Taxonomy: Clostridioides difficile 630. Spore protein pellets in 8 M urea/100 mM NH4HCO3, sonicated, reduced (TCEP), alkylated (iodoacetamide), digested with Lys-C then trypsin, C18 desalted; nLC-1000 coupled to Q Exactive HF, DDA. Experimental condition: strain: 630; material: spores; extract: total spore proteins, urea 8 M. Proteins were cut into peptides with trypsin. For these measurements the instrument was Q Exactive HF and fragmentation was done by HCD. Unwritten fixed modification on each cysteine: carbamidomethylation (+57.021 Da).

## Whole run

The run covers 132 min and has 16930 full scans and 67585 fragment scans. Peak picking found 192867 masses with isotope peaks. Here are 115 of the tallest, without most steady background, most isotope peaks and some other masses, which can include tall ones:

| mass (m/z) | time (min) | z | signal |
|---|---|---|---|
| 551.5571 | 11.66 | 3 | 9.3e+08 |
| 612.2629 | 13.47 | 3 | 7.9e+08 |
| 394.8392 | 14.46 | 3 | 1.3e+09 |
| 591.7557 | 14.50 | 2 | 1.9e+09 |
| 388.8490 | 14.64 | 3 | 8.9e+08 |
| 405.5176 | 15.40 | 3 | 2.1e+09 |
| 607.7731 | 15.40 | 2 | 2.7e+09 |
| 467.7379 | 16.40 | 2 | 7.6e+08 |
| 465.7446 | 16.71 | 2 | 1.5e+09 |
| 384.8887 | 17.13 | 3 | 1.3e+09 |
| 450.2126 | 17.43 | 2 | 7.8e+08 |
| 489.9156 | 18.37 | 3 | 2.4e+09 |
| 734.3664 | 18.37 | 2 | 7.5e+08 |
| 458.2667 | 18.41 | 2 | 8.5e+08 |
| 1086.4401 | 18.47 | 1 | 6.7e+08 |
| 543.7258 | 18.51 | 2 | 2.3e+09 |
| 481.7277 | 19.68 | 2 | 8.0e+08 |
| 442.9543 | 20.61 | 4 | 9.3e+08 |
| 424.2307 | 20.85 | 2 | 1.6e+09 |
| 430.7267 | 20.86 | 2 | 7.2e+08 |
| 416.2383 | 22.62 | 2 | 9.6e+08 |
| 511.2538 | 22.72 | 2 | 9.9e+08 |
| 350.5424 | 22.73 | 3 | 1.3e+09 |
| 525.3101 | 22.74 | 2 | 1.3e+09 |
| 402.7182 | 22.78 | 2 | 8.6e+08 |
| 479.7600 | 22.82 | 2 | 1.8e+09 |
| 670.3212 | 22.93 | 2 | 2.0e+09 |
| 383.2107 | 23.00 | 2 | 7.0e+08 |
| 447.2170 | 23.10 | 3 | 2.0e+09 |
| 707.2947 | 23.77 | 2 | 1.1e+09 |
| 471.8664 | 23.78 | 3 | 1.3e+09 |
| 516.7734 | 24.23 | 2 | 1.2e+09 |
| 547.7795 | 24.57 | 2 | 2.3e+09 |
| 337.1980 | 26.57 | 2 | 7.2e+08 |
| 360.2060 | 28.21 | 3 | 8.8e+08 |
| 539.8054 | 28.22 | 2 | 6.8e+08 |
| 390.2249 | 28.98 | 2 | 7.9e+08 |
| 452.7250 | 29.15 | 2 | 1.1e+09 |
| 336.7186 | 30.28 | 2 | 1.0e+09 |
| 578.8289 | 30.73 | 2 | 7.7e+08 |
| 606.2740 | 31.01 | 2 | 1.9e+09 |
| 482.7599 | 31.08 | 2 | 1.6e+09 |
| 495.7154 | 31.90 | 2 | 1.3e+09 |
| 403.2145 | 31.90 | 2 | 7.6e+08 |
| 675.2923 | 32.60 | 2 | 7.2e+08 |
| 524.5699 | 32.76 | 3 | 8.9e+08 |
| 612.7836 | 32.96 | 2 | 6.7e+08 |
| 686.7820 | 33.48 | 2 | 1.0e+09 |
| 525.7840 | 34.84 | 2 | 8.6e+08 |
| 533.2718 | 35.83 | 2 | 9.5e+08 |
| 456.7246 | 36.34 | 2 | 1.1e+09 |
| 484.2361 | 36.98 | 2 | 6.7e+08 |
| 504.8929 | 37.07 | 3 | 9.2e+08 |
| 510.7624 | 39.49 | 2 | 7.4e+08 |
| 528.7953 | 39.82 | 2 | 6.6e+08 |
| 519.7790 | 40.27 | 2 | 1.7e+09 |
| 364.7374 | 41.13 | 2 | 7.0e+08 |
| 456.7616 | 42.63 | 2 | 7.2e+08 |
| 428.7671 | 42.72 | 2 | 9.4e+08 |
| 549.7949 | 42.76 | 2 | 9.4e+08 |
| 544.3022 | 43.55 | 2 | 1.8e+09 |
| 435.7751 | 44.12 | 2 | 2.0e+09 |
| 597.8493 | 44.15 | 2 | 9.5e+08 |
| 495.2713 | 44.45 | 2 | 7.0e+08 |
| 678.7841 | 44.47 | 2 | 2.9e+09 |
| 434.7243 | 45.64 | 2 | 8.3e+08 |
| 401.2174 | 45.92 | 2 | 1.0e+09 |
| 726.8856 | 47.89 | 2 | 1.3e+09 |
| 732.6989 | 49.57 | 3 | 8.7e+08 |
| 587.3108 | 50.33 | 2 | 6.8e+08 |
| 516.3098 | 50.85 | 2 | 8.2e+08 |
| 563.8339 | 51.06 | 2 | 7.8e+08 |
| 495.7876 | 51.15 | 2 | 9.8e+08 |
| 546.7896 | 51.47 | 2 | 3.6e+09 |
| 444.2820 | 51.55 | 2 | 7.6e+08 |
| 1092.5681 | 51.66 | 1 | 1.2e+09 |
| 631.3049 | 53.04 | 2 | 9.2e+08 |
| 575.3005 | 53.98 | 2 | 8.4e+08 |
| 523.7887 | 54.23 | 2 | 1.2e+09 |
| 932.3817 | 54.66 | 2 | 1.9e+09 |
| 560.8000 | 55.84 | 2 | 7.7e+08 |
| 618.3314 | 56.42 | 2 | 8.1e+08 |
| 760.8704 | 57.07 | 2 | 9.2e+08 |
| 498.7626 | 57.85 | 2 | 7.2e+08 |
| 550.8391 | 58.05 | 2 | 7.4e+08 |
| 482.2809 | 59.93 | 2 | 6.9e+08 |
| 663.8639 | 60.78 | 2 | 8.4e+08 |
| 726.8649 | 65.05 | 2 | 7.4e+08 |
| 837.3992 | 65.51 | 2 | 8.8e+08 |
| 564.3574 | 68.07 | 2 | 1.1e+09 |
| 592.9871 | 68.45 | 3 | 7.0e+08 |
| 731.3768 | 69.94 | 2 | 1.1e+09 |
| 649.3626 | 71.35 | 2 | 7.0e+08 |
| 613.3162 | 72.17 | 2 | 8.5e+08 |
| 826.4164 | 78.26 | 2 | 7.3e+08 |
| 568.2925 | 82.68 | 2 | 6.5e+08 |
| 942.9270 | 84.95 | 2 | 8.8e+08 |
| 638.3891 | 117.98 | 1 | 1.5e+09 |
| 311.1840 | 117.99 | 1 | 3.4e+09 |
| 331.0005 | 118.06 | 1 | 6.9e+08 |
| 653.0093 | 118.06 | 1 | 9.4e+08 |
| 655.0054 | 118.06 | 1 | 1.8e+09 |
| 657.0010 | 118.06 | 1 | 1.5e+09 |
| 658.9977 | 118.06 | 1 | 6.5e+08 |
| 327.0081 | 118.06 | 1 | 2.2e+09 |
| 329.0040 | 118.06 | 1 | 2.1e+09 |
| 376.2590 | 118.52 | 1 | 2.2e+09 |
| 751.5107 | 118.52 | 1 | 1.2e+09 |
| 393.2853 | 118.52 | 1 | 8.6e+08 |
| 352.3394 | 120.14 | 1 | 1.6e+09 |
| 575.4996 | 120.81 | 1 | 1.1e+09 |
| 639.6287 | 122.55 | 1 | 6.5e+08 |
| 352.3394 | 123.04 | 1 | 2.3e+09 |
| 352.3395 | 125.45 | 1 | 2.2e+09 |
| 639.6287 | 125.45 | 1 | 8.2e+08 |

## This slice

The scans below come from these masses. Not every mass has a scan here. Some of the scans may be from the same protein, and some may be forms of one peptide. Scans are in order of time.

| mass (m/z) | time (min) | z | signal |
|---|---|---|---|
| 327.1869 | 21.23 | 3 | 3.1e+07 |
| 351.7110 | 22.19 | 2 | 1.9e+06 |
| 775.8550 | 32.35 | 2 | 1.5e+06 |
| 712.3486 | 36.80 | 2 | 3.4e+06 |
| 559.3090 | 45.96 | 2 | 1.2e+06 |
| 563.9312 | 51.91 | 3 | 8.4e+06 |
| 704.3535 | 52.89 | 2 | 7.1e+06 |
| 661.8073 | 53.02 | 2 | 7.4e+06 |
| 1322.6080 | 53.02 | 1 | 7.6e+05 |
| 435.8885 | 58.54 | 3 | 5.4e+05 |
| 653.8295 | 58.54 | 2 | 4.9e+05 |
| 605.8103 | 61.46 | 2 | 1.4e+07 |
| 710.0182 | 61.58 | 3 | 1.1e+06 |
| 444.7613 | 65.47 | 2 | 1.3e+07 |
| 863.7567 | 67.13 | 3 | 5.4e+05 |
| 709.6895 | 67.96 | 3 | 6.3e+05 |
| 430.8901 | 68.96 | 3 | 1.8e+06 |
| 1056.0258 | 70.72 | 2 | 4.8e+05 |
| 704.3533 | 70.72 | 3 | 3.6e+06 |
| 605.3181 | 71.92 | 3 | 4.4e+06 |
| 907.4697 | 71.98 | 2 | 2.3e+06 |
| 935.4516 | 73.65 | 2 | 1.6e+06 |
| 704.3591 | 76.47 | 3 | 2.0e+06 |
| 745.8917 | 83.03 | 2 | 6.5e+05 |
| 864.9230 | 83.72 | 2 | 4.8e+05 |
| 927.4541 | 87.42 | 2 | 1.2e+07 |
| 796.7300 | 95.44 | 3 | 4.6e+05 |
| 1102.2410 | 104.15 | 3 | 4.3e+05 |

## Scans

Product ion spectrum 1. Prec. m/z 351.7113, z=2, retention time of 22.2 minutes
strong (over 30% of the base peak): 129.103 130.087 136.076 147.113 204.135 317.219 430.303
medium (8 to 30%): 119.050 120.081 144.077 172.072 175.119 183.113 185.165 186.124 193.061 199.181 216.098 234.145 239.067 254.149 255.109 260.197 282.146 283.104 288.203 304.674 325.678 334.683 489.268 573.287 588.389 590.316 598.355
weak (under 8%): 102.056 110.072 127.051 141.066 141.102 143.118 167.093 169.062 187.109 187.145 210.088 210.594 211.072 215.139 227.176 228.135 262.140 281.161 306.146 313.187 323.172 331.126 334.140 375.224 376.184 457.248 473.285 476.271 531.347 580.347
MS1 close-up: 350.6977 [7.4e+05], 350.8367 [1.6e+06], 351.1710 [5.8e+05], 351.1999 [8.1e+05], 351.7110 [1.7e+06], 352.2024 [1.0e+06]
What it could be:
#1 NGTLIGK - firm
Peak annotations:
204.135 → y2
129.103 → y1-H2O
147.113 → y1
317.219 → y3
430.303 → y4
130.087 → y1-NH3
186.124 → y2-H2O
172.072 → b2
144.077 → a2
255.109 → b3-H2O
187.109 → y2-NH3
531.347 → y5

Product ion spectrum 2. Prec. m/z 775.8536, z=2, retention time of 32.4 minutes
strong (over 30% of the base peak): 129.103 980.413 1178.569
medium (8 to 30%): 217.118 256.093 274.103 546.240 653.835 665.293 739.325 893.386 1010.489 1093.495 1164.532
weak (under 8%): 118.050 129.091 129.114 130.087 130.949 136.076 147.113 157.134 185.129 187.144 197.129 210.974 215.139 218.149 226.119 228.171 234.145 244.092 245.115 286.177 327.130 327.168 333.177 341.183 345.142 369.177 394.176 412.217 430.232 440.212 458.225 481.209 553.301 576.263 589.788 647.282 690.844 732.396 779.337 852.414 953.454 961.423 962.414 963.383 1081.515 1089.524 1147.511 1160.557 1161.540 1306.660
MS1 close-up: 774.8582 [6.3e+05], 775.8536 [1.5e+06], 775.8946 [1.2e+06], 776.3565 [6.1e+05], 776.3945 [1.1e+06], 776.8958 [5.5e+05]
What it could be:
#1 GDTIAISNNPSSCSK - good
Peak annotations:
129.103 → y1-H2O
980.413 → y9
665.293 → y6
217.118 → y2-NH3
1164.532 → y11
1093.495 → y10
274.103 → b3
256.093 → b3-H2O
893.386 → y8
440.212 → b5-H2O
458.225 → b5
147.113 → y1
369.177 → b4-H2O
779.337 → y7
187.144 → TI-CO internal
130.087 → y1-NH3
430.232 → a5
481.209 → y4
1147.511 → y11-NH3
197.129 → TI-H2O internal
963.383 → y9-NH3
394.176 → y3
234.145 → y2
157.134 → IA-CO internal
215.139 → TI internal
286.177 → TIA internal
185.129 → IA internal
647.282 → y6-H2O
553.301 → b6-H2O

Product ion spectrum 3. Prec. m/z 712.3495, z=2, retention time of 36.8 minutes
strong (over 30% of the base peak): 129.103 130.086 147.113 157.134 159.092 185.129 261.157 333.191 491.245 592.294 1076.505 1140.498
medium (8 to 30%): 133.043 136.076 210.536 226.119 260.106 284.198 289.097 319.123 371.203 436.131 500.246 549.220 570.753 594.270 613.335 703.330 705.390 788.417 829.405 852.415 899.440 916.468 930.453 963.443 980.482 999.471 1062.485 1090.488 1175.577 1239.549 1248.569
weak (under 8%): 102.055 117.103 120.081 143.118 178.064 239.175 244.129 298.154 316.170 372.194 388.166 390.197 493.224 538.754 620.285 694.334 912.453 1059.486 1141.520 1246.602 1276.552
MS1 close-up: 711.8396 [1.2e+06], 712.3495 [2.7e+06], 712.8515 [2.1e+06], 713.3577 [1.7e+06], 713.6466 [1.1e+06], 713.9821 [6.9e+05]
What it could be:
#1 IAVCQM(ox)ITTENK - firm
Peak annotations:
185.129 → b2
129.103 → y1-H2O
157.134 → a2
592.294 → y5
1140.498 → y9
147.113 → y1
261.157 → y2
1076.505 → y9-CH4SO
130.086 → y1-NH3
491.245 → y4
133.043 → imm. C(cam)
980.482 → y8
289.097 → CQ internal
570.753 → y9++
705.390 → y6
852.415 → y7
963.443 → y8-NH3
788.417 → y7-CH4SO
436.131 → CQM(ox) internal
260.106 → VC internal
1175.577 → y10-CH4SO
703.330 → precursor-H2O++
284.198 → b3
1239.549 → y10
549.220 → CQM(ox)I internal
244.129 → y2-NH3
390.197 → y3
538.754 → y9-CH4SO++
388.166 → VCQ internal
620.285 → y10++
102.055 → imm. E
372.194 → y3-H2O

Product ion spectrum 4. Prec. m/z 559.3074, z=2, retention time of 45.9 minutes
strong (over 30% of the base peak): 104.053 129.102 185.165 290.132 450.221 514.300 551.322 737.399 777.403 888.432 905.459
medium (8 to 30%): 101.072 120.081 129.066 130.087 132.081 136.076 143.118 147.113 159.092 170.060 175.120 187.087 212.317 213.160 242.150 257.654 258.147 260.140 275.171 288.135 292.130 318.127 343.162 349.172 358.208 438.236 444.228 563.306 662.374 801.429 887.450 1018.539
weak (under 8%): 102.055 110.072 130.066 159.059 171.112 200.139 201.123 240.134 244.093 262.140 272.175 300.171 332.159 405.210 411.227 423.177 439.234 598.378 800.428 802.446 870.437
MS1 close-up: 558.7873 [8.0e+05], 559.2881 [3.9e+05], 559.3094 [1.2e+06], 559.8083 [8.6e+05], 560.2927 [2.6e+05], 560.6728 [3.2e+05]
What it could be:
#1 VLQDVLTSDK - firm
Peak annotations:
185.165 → a2
905.459 → y8
777.403 → y7
129.102 → y1-H2O
888.432 → y8-NH3
450.221 → y4
563.306 → y5
438.236 → b4-H2O
147.113 → y1
213.160 → b2
349.172 → y3
662.374 → y6
101.072 → imm. Q
444.228 → y8-H2O++
130.087 → y1-NH3
1018.539 → y9
242.150 → LQ internal
887.450 → y8-H2O
343.162 → QDV internal
262.140 → y2
244.093 → QD internal

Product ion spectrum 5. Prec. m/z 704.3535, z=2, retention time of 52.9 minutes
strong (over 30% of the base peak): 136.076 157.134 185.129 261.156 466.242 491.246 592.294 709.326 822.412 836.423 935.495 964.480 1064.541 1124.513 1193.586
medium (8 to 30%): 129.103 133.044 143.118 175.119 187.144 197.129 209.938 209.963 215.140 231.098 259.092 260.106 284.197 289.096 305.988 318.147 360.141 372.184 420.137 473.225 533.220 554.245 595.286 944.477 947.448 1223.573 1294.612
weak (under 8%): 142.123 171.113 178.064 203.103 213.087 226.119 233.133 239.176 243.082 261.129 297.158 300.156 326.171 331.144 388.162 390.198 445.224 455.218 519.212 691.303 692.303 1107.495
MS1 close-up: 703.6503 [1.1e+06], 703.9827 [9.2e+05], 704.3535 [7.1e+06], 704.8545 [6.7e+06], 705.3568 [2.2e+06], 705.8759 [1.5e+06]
Relative to scan 3, the neutral mass is about 15.99 Da lighter. Recurring here: that scan's b2, b3, y2, y3, y4 and y5. Moved by the same mass: that scan's y7 to 836.423, y8 to 964.480, y9 to 1124.513, y10 to 1223.573.
What it could be:
#1 IAVCQMITTENK - firm
Peak annotations:
185.129 → b2
592.294 → y5
836.423 → y7
1124.513 → y9
157.134 → a2
964.480 → y8
261.156 → y2
491.246 → y4
947.448 → y8-NH3
420.137 → CQM internal
1223.573 → y10
129.103 → y1-H2O
1294.612 → y11
284.197 → b3
533.220 → CQMI internal
133.044 → imm. C(cam)
554.245 → y9-NH3++
372.184 → y3-H2O
388.162 → VCQ internal
390.198 → y3
331.144 → AVC internal

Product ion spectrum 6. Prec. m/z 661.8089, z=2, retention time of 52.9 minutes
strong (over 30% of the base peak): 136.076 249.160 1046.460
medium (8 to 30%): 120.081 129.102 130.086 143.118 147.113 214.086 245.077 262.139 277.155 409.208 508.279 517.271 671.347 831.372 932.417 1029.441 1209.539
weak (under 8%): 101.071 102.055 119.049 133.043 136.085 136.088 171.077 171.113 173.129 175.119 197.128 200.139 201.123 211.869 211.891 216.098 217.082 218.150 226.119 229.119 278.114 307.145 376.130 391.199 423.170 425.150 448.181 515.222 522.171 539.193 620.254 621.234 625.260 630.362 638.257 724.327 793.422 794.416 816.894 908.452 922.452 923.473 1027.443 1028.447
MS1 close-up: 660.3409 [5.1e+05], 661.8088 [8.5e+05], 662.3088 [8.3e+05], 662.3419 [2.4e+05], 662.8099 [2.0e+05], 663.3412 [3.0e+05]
What it could be:
#1 IYNTCYVFDK - firm
Peak annotations:
136.076 → imm. Y
249.160 → a2
1046.460 → y8
129.102 → y1-H2O
409.208 → y3
120.081 → imm. F
932.417 → y7
831.372 → y6
147.113 → y1
508.279 → y4
1209.539 → y9
277.155 → b2
262.139 → y2
671.347 → y5
1029.441 → y8-NH3
130.086 → y1-NH3
539.193 → YNTC internal
1028.447 → y8-H2O
278.114 → YN internal
423.170 → CYV internal
133.043 → imm. C(cam)
216.098 → NT internal
376.130 → NTC internal
425.150 → TCY internal
515.222 → y8-NH3++
391.199 → b3

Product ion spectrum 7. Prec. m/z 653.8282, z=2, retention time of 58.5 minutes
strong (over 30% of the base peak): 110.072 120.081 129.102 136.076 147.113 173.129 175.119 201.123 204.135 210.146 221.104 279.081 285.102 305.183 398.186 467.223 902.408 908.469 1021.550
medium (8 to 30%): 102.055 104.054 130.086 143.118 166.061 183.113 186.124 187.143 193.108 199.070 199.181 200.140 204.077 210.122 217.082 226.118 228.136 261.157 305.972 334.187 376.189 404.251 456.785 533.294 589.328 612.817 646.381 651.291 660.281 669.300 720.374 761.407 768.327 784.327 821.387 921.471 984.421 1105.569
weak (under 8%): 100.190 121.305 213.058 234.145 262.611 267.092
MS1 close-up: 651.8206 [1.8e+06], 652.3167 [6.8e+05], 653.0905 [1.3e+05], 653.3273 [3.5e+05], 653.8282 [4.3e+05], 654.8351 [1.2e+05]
What it could be:
#1 M(ox)HLFDIEVTGK isolated at M+1 - firm
Peak annotations:
285.102 → b2
221.104 → b2-CH4SO
305.183 → y3
129.102 → y1-H2O
173.129 → VT-CO internal
147.113 → y1
204.135 → y2
908.469 → y8
120.081 → imm. F
1021.550 → y9
201.123 → VT internal
398.186 → b3
110.072 → imm. H
902.408 → b7
334.187 → b3-CH4SO
130.086 → y1-NH3
646.381 → y6
102.055 → imm. E
404.251 → y4
183.113 → VT-H2O internal
660.281 → b5
533.294 → y5
761.407 → y7
104.054 → imm. M
376.189 → LFD internal
186.124 → y2-H2O
267.092 → b2-H2O

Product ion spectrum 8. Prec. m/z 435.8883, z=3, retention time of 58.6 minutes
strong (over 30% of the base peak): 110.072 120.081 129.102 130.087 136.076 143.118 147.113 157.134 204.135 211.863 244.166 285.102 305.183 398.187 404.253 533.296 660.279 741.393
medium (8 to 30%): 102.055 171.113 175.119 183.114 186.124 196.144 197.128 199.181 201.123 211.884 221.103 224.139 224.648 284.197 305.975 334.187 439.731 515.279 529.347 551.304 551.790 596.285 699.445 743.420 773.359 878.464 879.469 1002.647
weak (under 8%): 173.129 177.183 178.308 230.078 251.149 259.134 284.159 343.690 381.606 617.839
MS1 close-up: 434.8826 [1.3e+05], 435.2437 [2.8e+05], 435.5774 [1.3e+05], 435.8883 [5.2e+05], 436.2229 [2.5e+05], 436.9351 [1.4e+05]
What it could be:
#1 M(ox)HLFDIEVTGK - firm
Peak annotations:
129.102 → y1-H2O
147.113 → y1
120.081 → imm. F
305.183 → y3
660.279 → b5
130.087 → y1-NH3
204.135 → y2
398.187 → b3
110.072 → imm. H
533.296 → y5
285.102 → b2
404.253 → y4
221.103 → b2-CH4SO
102.055 → imm. E
334.187 → b3-CH4SO
183.114 → VT-H2O internal
186.124 → y2-H2O
515.279 → y5-H2O
773.359 → b6
596.285 → b5-CH4SO
201.123 → VT internal
173.129 → VT-CO internal
251.149 → HL internal

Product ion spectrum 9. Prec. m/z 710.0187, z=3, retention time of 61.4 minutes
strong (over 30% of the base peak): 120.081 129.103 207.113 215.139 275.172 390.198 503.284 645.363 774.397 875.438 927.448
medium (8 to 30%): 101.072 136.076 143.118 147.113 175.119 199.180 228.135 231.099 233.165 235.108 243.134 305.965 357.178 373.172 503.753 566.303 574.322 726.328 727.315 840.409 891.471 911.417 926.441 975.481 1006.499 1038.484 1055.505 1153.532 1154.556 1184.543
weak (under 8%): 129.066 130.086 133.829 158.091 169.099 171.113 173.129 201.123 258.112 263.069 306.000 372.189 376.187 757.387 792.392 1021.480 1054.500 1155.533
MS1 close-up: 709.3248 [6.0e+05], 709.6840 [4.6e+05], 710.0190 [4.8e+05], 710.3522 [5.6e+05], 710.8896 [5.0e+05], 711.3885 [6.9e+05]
What it could be:
#1 IENINHAVDM(ox)VTEAAIN(deam)GAK isolated at M+1 - good
Peak annotations:
390.198 → y4
645.363 → y7
275.172 → y3
774.397 → y8
215.139 → a2
503.284 → y5
129.103 → y1-H2O
1006.499 → b9
243.134 → b2
574.322 → y6
147.113 → y1
357.178 → b3
891.471 → b8
1153.532 → b10
503.753 → b9++
373.172 → y4-NH3
228.135 → NI internal
101.072 → GA-CO internal
231.099 → TE internal
143.118 → AV-CO internal
130.086 → y1-NH3
129.066 → GA internal
372.189 → y4-H2O
171.113 → AV internal
201.123 → y2-NH3
263.069 → DM(ox) internal

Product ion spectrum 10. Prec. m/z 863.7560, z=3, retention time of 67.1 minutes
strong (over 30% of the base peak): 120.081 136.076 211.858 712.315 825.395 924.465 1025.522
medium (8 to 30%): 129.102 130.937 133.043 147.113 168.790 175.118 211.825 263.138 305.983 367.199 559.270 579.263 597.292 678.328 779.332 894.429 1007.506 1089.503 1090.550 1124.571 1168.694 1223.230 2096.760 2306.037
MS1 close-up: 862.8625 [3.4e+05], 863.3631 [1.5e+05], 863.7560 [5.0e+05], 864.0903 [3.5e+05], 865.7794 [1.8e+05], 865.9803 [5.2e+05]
What it could be:
#1 VSFKESDTLTAGNDVTVIDTEYGK - good
Peak annotations:
1025.522 → y9
825.395 → y7
924.465 → y8
136.076 → imm. Y
712.315 → y6
120.081 → imm. F
367.199 → y3
894.429 → b8
129.102 → y1-H2O
1124.571 → y10
597.292 → y5
1007.506 → b9
147.113 → y1
1090.550 → b10-H2O

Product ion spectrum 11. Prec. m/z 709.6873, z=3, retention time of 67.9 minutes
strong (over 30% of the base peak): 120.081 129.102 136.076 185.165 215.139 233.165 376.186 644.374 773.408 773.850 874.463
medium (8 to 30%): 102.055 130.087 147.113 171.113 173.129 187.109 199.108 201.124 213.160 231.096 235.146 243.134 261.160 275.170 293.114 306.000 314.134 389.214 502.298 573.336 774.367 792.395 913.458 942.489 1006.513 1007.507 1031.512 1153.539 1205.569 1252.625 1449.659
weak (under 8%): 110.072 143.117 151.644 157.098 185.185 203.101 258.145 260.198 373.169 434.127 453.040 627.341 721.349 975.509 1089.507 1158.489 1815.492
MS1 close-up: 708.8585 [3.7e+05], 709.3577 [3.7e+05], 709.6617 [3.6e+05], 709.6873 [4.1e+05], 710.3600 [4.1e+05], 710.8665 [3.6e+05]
What it could be:
#1 IENINHAVDM(ox)VTEAAINGAK isolated at M+1 - good
Peak annotations:
129.102 → y1-H2O
874.463 → y9
215.139 → a2
644.374 → y7
773.408 → y8
147.113 → y1
243.134 → b2
573.336 → y6
502.298 → y5
102.055 → imm. E
130.087 → y1-NH3
389.214 → y4
1153.539 → b10
275.170 → y3
792.395 → b7
201.124 → y2-NH3
258.145 → y3-NH3
627.341 → y7-NH3
110.072 → imm. H
373.169 → TEAA internal

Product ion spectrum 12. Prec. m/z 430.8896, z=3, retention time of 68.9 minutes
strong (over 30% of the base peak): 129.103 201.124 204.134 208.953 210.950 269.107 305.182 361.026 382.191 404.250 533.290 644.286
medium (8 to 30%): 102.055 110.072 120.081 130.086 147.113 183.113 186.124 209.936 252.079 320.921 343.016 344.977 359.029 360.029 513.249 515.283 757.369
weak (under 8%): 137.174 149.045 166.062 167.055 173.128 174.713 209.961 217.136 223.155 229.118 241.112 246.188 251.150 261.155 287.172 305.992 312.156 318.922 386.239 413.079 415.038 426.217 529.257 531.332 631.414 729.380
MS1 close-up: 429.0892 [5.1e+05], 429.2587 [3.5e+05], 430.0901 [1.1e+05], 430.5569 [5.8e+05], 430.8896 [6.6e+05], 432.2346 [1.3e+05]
What it could be:
#1 MHLFDIEVTGK isolated at M+1 - firm
Peak annotations:
269.107 → b2
305.182 → y3
644.286 → b5
204.134 → y2
382.191 → b3
404.250 → y4
129.103 → y1-H2O
533.290 → y5
201.124 → VT internal
515.283 → y5-H2O
102.055 → imm. E
147.113 → y1
513.249 → HLFD internal
130.086 → y1-NH3
186.124 → y2-H2O
183.113 → VT-H2O internal
120.081 → imm. F
757.369 → b6
110.072 → imm. H
229.118 → DI internal
529.257 → b4
386.239 → y4-H2O
251.150 → HL internal
287.172 → y3-H2O
223.155 → HL-CO internal
241.112 → a2
729.380 → a6
173.128 → VT-CO internal

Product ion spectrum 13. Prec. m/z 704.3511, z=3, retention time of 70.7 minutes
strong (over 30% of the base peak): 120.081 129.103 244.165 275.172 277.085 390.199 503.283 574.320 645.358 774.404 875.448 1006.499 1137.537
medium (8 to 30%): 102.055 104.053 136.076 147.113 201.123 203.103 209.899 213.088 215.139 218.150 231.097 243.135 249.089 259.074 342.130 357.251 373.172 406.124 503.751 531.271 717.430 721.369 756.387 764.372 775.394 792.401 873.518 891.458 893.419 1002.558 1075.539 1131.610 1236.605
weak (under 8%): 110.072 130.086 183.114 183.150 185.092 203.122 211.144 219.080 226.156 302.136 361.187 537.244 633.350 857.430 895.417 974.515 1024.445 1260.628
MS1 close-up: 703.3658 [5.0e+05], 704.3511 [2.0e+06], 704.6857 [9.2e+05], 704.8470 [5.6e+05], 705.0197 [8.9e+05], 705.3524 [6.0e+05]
What it could be:
#1 IENINHAVDMVTEAAIN(deam)GAK - firm
Peak annotations:
390.199 → y4
1006.499 → b9
875.448 → y9
645.358 → y7
1137.537 → b10
275.172 → y3
503.283 → y5
574.320 → y6
129.103 → y1-H2O
774.404 → y8
147.113 → y1
764.372 → y15++
231.097 → TE internal
215.139 → a2
243.135 → b2
792.401 → b7
373.172 → y4-NH3
104.053 → imm. M
201.123 → y2-NH3
503.751 → b9++
203.103 → TE-CO internal
756.387 → y8-H2O
1236.605 → b11
721.369 → b6
218.150 → y2
102.055 → imm. E
213.088 → TE-H2O internal
361.187 → b6++
130.086 → y1-NH3
302.136 → TEA internal
974.515 → y10
857.430 → y9-H2O
110.072 → imm. H

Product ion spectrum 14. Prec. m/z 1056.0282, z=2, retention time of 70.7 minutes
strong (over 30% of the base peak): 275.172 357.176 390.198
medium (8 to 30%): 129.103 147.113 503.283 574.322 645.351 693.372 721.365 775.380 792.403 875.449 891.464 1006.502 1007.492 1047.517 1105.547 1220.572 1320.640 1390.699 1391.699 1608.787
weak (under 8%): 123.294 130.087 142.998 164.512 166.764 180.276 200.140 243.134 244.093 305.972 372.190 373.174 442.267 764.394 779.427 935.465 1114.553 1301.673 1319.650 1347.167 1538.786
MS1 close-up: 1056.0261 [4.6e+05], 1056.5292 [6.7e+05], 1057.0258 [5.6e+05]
The same neutral mass as scan 13, in a different charge state and at about the same time. Recurring here: that scan's b9, y1, y3, y4, y5, y6, y7 and y9.
What it could be:
#1 IENINHAVDMVTEAAIN(deam)GAK - firm
Peak annotations:
390.198 → y4
275.172 → y3
357.176 → b3
147.113 → y1
721.365 → b6
792.403 → b7
503.283 → y5
574.322 → y6
875.449 → y9
129.103 → y1-H2O
1608.787 → b15
645.351 → y7
891.464 → b8
1006.502 → b9
1105.547 → y11
693.372 → a6
1391.699 → y14 isotope
1320.640 → b12-NH3
1390.699 → y14
1220.572 → y12
775.380 → b7-NH3
1047.517 → precursor-NH3++
130.087 → y1-NH3
243.134 → b2
1319.650 → y13
372.190 → y4-H2O
373.174 → y4-NH3
244.093 → EN internal
200.140 → y2-H2O

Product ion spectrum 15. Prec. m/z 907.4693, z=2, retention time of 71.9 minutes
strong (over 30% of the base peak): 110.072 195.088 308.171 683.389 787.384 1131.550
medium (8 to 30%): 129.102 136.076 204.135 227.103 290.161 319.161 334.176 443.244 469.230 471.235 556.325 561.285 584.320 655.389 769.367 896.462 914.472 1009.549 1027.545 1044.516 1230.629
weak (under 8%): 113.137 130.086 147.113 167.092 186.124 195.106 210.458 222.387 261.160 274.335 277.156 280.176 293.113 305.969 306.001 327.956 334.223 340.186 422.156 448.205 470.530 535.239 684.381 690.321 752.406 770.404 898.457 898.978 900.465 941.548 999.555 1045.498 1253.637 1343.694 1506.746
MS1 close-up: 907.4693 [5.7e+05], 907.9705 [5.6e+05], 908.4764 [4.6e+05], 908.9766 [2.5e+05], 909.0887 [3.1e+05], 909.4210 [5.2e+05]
What it could be:
#1 HGIYLVSGSIPELEDGK - firm
Peak annotations:
787.384 → y7
195.088 → b2
308.171 → b3
683.389 → b6
110.072 → imm. H
1131.550 → y11
471.235 → b4
290.161 → b3-H2O
1009.549 → b10-H2O
584.320 → b5
204.135 → y2
319.161 → y3
129.102 → y1-H2O
1230.629 → y12
561.285 → y5
136.076 → imm. Y
914.472 → b9
227.103 → PE internal
1044.516 → y10
655.389 → a6
556.325 → a5
896.462 → b9-H2O
769.367 → y7-H2O
1027.545 → b10
469.230 → PELE internal
334.176 → GIY internal
448.205 → y4
900.465 → y8
340.186 → IPE internal
147.113 → y1
1343.694 → y13
1506.746 → y14
999.555 → a10
898.457 → precursor-H2O++
280.176 → a3
690.321 → y6
167.092 → a2
130.086 → y1-NH3
752.406 → b7-H2O
186.124 → y2-H2O
1253.637 → b12
277.156 → IY internal

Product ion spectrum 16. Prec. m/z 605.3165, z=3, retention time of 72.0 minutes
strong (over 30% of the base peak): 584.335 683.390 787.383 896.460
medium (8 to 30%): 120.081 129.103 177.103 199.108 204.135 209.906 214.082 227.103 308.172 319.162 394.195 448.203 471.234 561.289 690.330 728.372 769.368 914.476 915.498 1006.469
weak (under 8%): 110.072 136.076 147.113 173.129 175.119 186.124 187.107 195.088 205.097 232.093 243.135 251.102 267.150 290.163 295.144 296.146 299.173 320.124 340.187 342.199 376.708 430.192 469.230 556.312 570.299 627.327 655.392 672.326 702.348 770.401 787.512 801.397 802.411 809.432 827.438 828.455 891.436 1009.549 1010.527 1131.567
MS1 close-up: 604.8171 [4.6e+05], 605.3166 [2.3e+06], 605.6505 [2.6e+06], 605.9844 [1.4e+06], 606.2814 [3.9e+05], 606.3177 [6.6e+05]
The same neutral mass as scan 15, at another charge and at about the same time. The peaks in common include that scan's b9, y1, y2, y3, y4, y5, y6 and y7.
What it could be:
#1 HGIYLVSGSIPELEDGK - firm
Peak annotations:
787.383 → y7
683.390 → b6
896.460 → b9-H2O
227.103 → PE internal
394.195 → y7++
214.082 → SGS-H2O internal
561.289 → y5
471.234 → b4
204.135 → y2
914.476 → b9
319.162 → y3
690.330 → y6
448.203 → y4
769.368 → y7-H2O
199.108 → PE-CO internal
308.172 → b3
129.103 → y1-H2O
627.327 → b12++
136.076 → imm. Y
469.230 → PELE internal
110.072 → imm. H
655.392 → a6
827.438 → b8
195.088 → b2
340.187 → IPE internal
809.432 → b8-H2O
376.708 → b7-H2O++
430.192 → y4-H2O
186.124 → y2-H2O
232.093 → SGS internal
147.113 → y1
243.135 → EL internal
1009.549 → b10-H2O
342.199 → b6++
187.107 → y2-NH3
672.326 → y6-H2O
290.163 → b3-H2O

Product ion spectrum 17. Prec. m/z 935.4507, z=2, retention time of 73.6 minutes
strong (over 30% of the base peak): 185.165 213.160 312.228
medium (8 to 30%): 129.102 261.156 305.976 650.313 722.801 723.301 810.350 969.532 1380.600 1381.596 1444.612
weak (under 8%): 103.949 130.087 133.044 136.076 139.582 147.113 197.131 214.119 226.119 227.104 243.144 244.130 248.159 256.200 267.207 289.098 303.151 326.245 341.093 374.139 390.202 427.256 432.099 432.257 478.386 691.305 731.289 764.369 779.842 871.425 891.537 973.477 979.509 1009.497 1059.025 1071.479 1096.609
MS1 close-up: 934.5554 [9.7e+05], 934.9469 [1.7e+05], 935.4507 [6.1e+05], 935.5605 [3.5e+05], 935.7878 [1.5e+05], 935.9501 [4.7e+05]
What it could be:
#1 IVVLPEM(ox)FNCPYENK isolated at M+1 - firm
Peak annotations:
213.160 → b2
312.228 → b3
185.165 → a2
650.313 → y5
129.102 → y1-H2O
1381.596 → y11-CH4SO isotope
723.301 → y11++ isotope
261.156 → y2
1380.600 → y11-CH4SO
1444.612 → y11
722.801 → y11++
810.350 → y6
147.113 → y1
136.076 → imm. Y
133.044 → imm. C(cam)
374.139 → PEM(ox) internal
227.104 → PE internal
390.202 → y3
130.087 → y1-NH3
244.130 → y2-NH3
243.144 → y2-H2O

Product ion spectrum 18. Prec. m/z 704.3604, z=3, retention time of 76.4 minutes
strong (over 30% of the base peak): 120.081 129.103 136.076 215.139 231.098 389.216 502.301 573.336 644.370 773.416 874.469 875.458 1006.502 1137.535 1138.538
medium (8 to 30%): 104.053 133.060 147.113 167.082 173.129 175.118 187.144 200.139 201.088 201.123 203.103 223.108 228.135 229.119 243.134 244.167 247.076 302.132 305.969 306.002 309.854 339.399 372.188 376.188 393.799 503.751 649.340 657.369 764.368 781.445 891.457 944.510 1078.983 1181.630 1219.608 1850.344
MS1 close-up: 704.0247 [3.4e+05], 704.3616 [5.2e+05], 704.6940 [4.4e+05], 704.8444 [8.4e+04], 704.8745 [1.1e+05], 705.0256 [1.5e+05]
What it could be:
#1 IENINHAVDMVTEAAINGAK isolated at M+1 - firm
Peak annotations:
874.469 → y9
1006.502 → b9
644.370 → y7
129.103 → y1-H2O
215.139 → a2
773.416 → y8
1138.538 → b10 isotope
1137.535 → b10
389.216 → y4
502.301 → y5
573.336 → y6
231.098 → TE internal
201.123 → y2-NH3
147.113 → y1
243.134 → b2
503.751 → b9++
203.103 → TE-CO internal
104.053 → imm. M
891.457 → b8
1219.608 → y12
302.132 → TEA internal
200.139 → y2-H2O
201.088 → EA internal
247.076 → DM internal
372.188 → y4-NH3
228.135 → NI internal

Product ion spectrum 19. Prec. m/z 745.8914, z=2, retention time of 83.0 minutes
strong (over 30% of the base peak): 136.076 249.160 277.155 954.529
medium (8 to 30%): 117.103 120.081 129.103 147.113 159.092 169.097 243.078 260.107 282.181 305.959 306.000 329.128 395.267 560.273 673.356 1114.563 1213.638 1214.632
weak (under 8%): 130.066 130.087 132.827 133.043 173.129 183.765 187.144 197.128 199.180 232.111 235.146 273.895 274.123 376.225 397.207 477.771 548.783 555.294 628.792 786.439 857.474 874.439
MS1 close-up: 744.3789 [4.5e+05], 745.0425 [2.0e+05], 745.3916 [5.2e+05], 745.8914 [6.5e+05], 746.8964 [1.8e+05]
What it could be:
#1 LYVCPAILYSYK isolated at M+1 - firm
Peak annotations:
249.160 → a2
136.076 → imm. Y
277.155 → b2
954.529 → y8
129.103 → y1-H2O
1114.563 → y9
560.273 → y4
673.356 → y5
147.113 → y1
282.181 → PAI internal
1214.632 → y10 isotope
260.107 → VC internal
1213.638 → y10
329.128 → CPA internal
395.267 → PAIL internal
169.097 → PA internal
130.087 → y1-NH3
397.207 → y3
133.043 → imm. C(cam)
376.225 → b3
477.771 → y8++
857.474 → y7
232.111 → VC-CO internal
786.439 → y6
548.783 → y9-H2O++

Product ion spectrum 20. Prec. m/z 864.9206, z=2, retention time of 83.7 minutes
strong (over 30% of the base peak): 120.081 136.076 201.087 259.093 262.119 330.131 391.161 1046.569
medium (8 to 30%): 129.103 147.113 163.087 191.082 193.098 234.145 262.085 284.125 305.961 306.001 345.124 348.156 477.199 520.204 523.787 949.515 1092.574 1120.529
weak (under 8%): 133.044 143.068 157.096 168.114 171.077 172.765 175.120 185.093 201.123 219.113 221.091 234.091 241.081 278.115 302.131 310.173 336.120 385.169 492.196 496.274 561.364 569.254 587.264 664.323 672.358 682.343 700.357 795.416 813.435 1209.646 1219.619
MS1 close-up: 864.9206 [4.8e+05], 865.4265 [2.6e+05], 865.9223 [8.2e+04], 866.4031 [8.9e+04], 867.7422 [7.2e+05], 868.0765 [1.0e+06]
What it could be:
#1 (carb)-FAEEYPGETTTILSK - good
Peak annotations:
1046.569 → y10
262.119 → b2
136.076 → imm. Y
391.161 → b3
330.131 → AEE internal
201.087 → AE internal
120.081 → imm. F
259.093 → EE internal
191.082 → b1
129.103 → y1-H2O
163.087 → a1
520.204 → b4
949.515 → y9
147.113 → y1
523.787 → y10++
234.145 → y2
284.125 → PGE internal
561.364 → y5
1209.646 → y11
201.123 → LS internal
241.081 → EE-H2O internal
385.169 → PGET internal
587.264 → PGETTT internal

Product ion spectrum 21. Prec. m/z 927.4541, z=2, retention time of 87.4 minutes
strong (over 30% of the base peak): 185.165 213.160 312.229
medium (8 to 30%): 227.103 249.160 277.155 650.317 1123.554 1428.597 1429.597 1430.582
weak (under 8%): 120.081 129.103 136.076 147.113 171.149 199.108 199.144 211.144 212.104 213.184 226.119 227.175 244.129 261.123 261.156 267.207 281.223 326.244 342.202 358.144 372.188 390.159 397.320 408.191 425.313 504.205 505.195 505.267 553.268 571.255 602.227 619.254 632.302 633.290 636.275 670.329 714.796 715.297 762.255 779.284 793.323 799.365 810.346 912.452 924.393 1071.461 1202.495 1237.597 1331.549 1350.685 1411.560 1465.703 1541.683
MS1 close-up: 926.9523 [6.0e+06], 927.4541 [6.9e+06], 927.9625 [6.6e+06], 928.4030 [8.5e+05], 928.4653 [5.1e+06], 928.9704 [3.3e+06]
What it could be:
#1 IVVLPEMFNCPYENK isolated at M+1 - firm
Peak annotations:
213.160 → b2
312.229 → b3
185.165 → a2
1429.597 → y11 isotope
650.317 → y5
1428.597 → y11
227.103 → PE internal
715.297 → y11++ isotope
1202.495 → y9
261.156 → y2
1071.461 → y8
924.393 → y7
358.144 → PEM internal
810.346 → y6
136.076 → imm. Y
714.796 → y11++
199.108 → PE-CO internal
129.103 → y1-H2O
199.144 → VV internal
779.284 → PEMFNC internal
793.323 → y6-NH3
372.188 → y3-H2O
244.129 → y2-NH3
1411.560 → y11-NH3
1331.549 → y10
633.290 → y5-NH3
120.081 → imm. F
553.268 → y4
397.320 → a4
619.254 → PEMFN internal
147.113 → y1
261.123 → PY internal
425.313 → b4
1541.683 → y12
632.302 → y5-H2O
171.149 → VV-CO internal
211.144 → LP internal

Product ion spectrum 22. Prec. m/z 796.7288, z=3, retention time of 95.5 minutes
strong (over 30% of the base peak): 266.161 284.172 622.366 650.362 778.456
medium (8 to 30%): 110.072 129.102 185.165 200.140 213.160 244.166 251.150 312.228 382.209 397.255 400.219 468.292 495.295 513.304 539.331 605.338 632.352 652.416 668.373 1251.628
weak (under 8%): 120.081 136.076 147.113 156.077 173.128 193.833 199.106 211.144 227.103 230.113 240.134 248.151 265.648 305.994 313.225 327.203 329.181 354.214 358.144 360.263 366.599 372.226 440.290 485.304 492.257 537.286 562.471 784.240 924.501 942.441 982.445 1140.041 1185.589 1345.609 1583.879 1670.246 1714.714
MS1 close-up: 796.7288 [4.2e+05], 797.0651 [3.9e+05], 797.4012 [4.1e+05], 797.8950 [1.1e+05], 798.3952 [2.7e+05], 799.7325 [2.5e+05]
What it could be:
#1 IVVLPEMFNCPYENKYFPK - good
Peak annotations:
213.160 → b2
185.165 → a2
129.102 → y1-H2O
244.166 → y2
312.228 → b3
982.445 → y15++
1185.589 → y9
147.113 → y1
120.081 → imm. F
136.076 → imm. Y
1345.609 → y10

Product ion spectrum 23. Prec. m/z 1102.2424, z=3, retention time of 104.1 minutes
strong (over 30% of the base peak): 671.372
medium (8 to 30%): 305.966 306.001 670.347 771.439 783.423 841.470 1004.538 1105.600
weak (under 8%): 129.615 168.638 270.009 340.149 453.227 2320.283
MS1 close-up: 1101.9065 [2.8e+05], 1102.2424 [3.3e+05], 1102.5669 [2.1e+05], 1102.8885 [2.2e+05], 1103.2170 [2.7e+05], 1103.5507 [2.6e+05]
What it could be:
#1 ELDIAQIPSSLPDVTAAFIDTTYAVPAGLDAK isolated at M+2 - tentative
Peak annotations:
671.372 → y7
783.423 → b7
670.347 → b6
1004.538 → y10
841.470 → y9
1105.600 → y11
453.227 → b4-H2O
340.149 → b3-H2O

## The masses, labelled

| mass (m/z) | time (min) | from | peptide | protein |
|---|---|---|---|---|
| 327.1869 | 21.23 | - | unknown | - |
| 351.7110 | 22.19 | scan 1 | NGTLIGK | Carbon-nitrogen hydrolase (Q188T2) |
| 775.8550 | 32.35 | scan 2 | GDTIAISNNPSSCSK | Lipoprotein (Q186K7) |
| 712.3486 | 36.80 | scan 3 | IAVCQM(ox)ITTENK | Carbon-nitrogen hydrolase (Q188T2) |
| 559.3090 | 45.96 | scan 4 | VLQDVLTSDK | Lipoprotein (Q186K7) |
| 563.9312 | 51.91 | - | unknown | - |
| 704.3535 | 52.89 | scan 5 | IAVCQMITTENK | Carbon-nitrogen hydrolase (Q188T2) |
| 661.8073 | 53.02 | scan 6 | IYNTCYVFDK | Carbon-nitrogen hydrolase (Q188T2) |
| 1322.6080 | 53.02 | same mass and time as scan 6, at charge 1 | IYNTCYVFDK | Carbon-nitrogen hydrolase (Q188T2) |
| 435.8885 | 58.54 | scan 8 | M(ox)HLFDIEVTGK | Carbon-nitrogen hydrolase (Q188T2) |
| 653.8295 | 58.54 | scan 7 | M(ox)HLFDIEVTGK isolated at M+1 | Carbon-nitrogen hydrolase (Q188T2) |
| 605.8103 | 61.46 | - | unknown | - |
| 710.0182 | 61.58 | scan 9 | IENINHAVDM(ox)VTEAAIN(deam)GAK isolated at M+1 | Carbon-nitrogen hydrolase (Q188T2) |
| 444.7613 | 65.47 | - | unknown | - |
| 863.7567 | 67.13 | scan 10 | VSFKESDTLTAGNDVTVIDTEYGK | Carbon-nitrogen hydrolase (Q188T2) |
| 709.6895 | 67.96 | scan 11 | IENINHAVDM(ox)VTEAAINGAK isolated at M+1 | Carbon-nitrogen hydrolase (Q188T2) |
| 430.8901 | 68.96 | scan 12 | MHLFDIEVTGK isolated at M+1 | Carbon-nitrogen hydrolase (Q188T2) |
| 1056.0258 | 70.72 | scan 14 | IENINHAVDMVTEAAIN(deam)GAK | Carbon-nitrogen hydrolase (Q188T2) |
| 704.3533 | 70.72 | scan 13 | IENINHAVDMVTEAAIN(deam)GAK | Carbon-nitrogen hydrolase (Q188T2) |
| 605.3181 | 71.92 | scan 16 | HGIYLVSGSIPELEDGK | Carbon-nitrogen hydrolase (Q188T2) |
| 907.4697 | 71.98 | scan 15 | HGIYLVSGSIPELEDGK | Carbon-nitrogen hydrolase (Q188T2) |
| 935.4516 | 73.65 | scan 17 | IVVLPEM(ox)FNCPYENK isolated at M+1 | Carbon-nitrogen hydrolase (Q188T2) |
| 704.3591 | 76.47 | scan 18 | IENINHAVDMVTEAAINGAK isolated at M+1 | Carbon-nitrogen hydrolase (Q188T2) |
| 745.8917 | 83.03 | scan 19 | LYVCPAILYSYK isolated at M+1 | Lipoprotein (Q186K7) |
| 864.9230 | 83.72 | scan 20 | (carb)-FAEEYPGETTTILSK | Carbon-nitrogen hydrolase (Q188T2) |
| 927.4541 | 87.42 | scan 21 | IVVLPEMFNCPYENK isolated at M+1 | Carbon-nitrogen hydrolase (Q188T2) |
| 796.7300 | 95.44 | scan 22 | IVVLPEMFNCPYENKYFPK | Carbon-nitrogen hydrolase (Q188T2) |
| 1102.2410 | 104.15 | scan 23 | ELDIAQIPSSLPDVTAAFIDTTYAVPAGLDAK isolated at M+2 (uncertain) | Lipoprotein (Q186K7), if the peptide is right |

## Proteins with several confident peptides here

- Scans 1, 3, 5, 6, 7, 8, 9, 10, 11, 12, 13, 14, 15, 16, 17, 18, 20, 21 and 22: 10 peptides of Carbon-nitrogen hydrolase (CD630_04870, Q188T2). These scans cover residues 6-71, 76-109 and 113-147 of its 275 residues.
- Scans 2, 4 and 19: 3 peptides of Lipoprotein (CD630_16530, Q186K7). These scans cover residues 106-117, 127-141 and 239-248 of its 265 residues. Scan 23 may belong here too.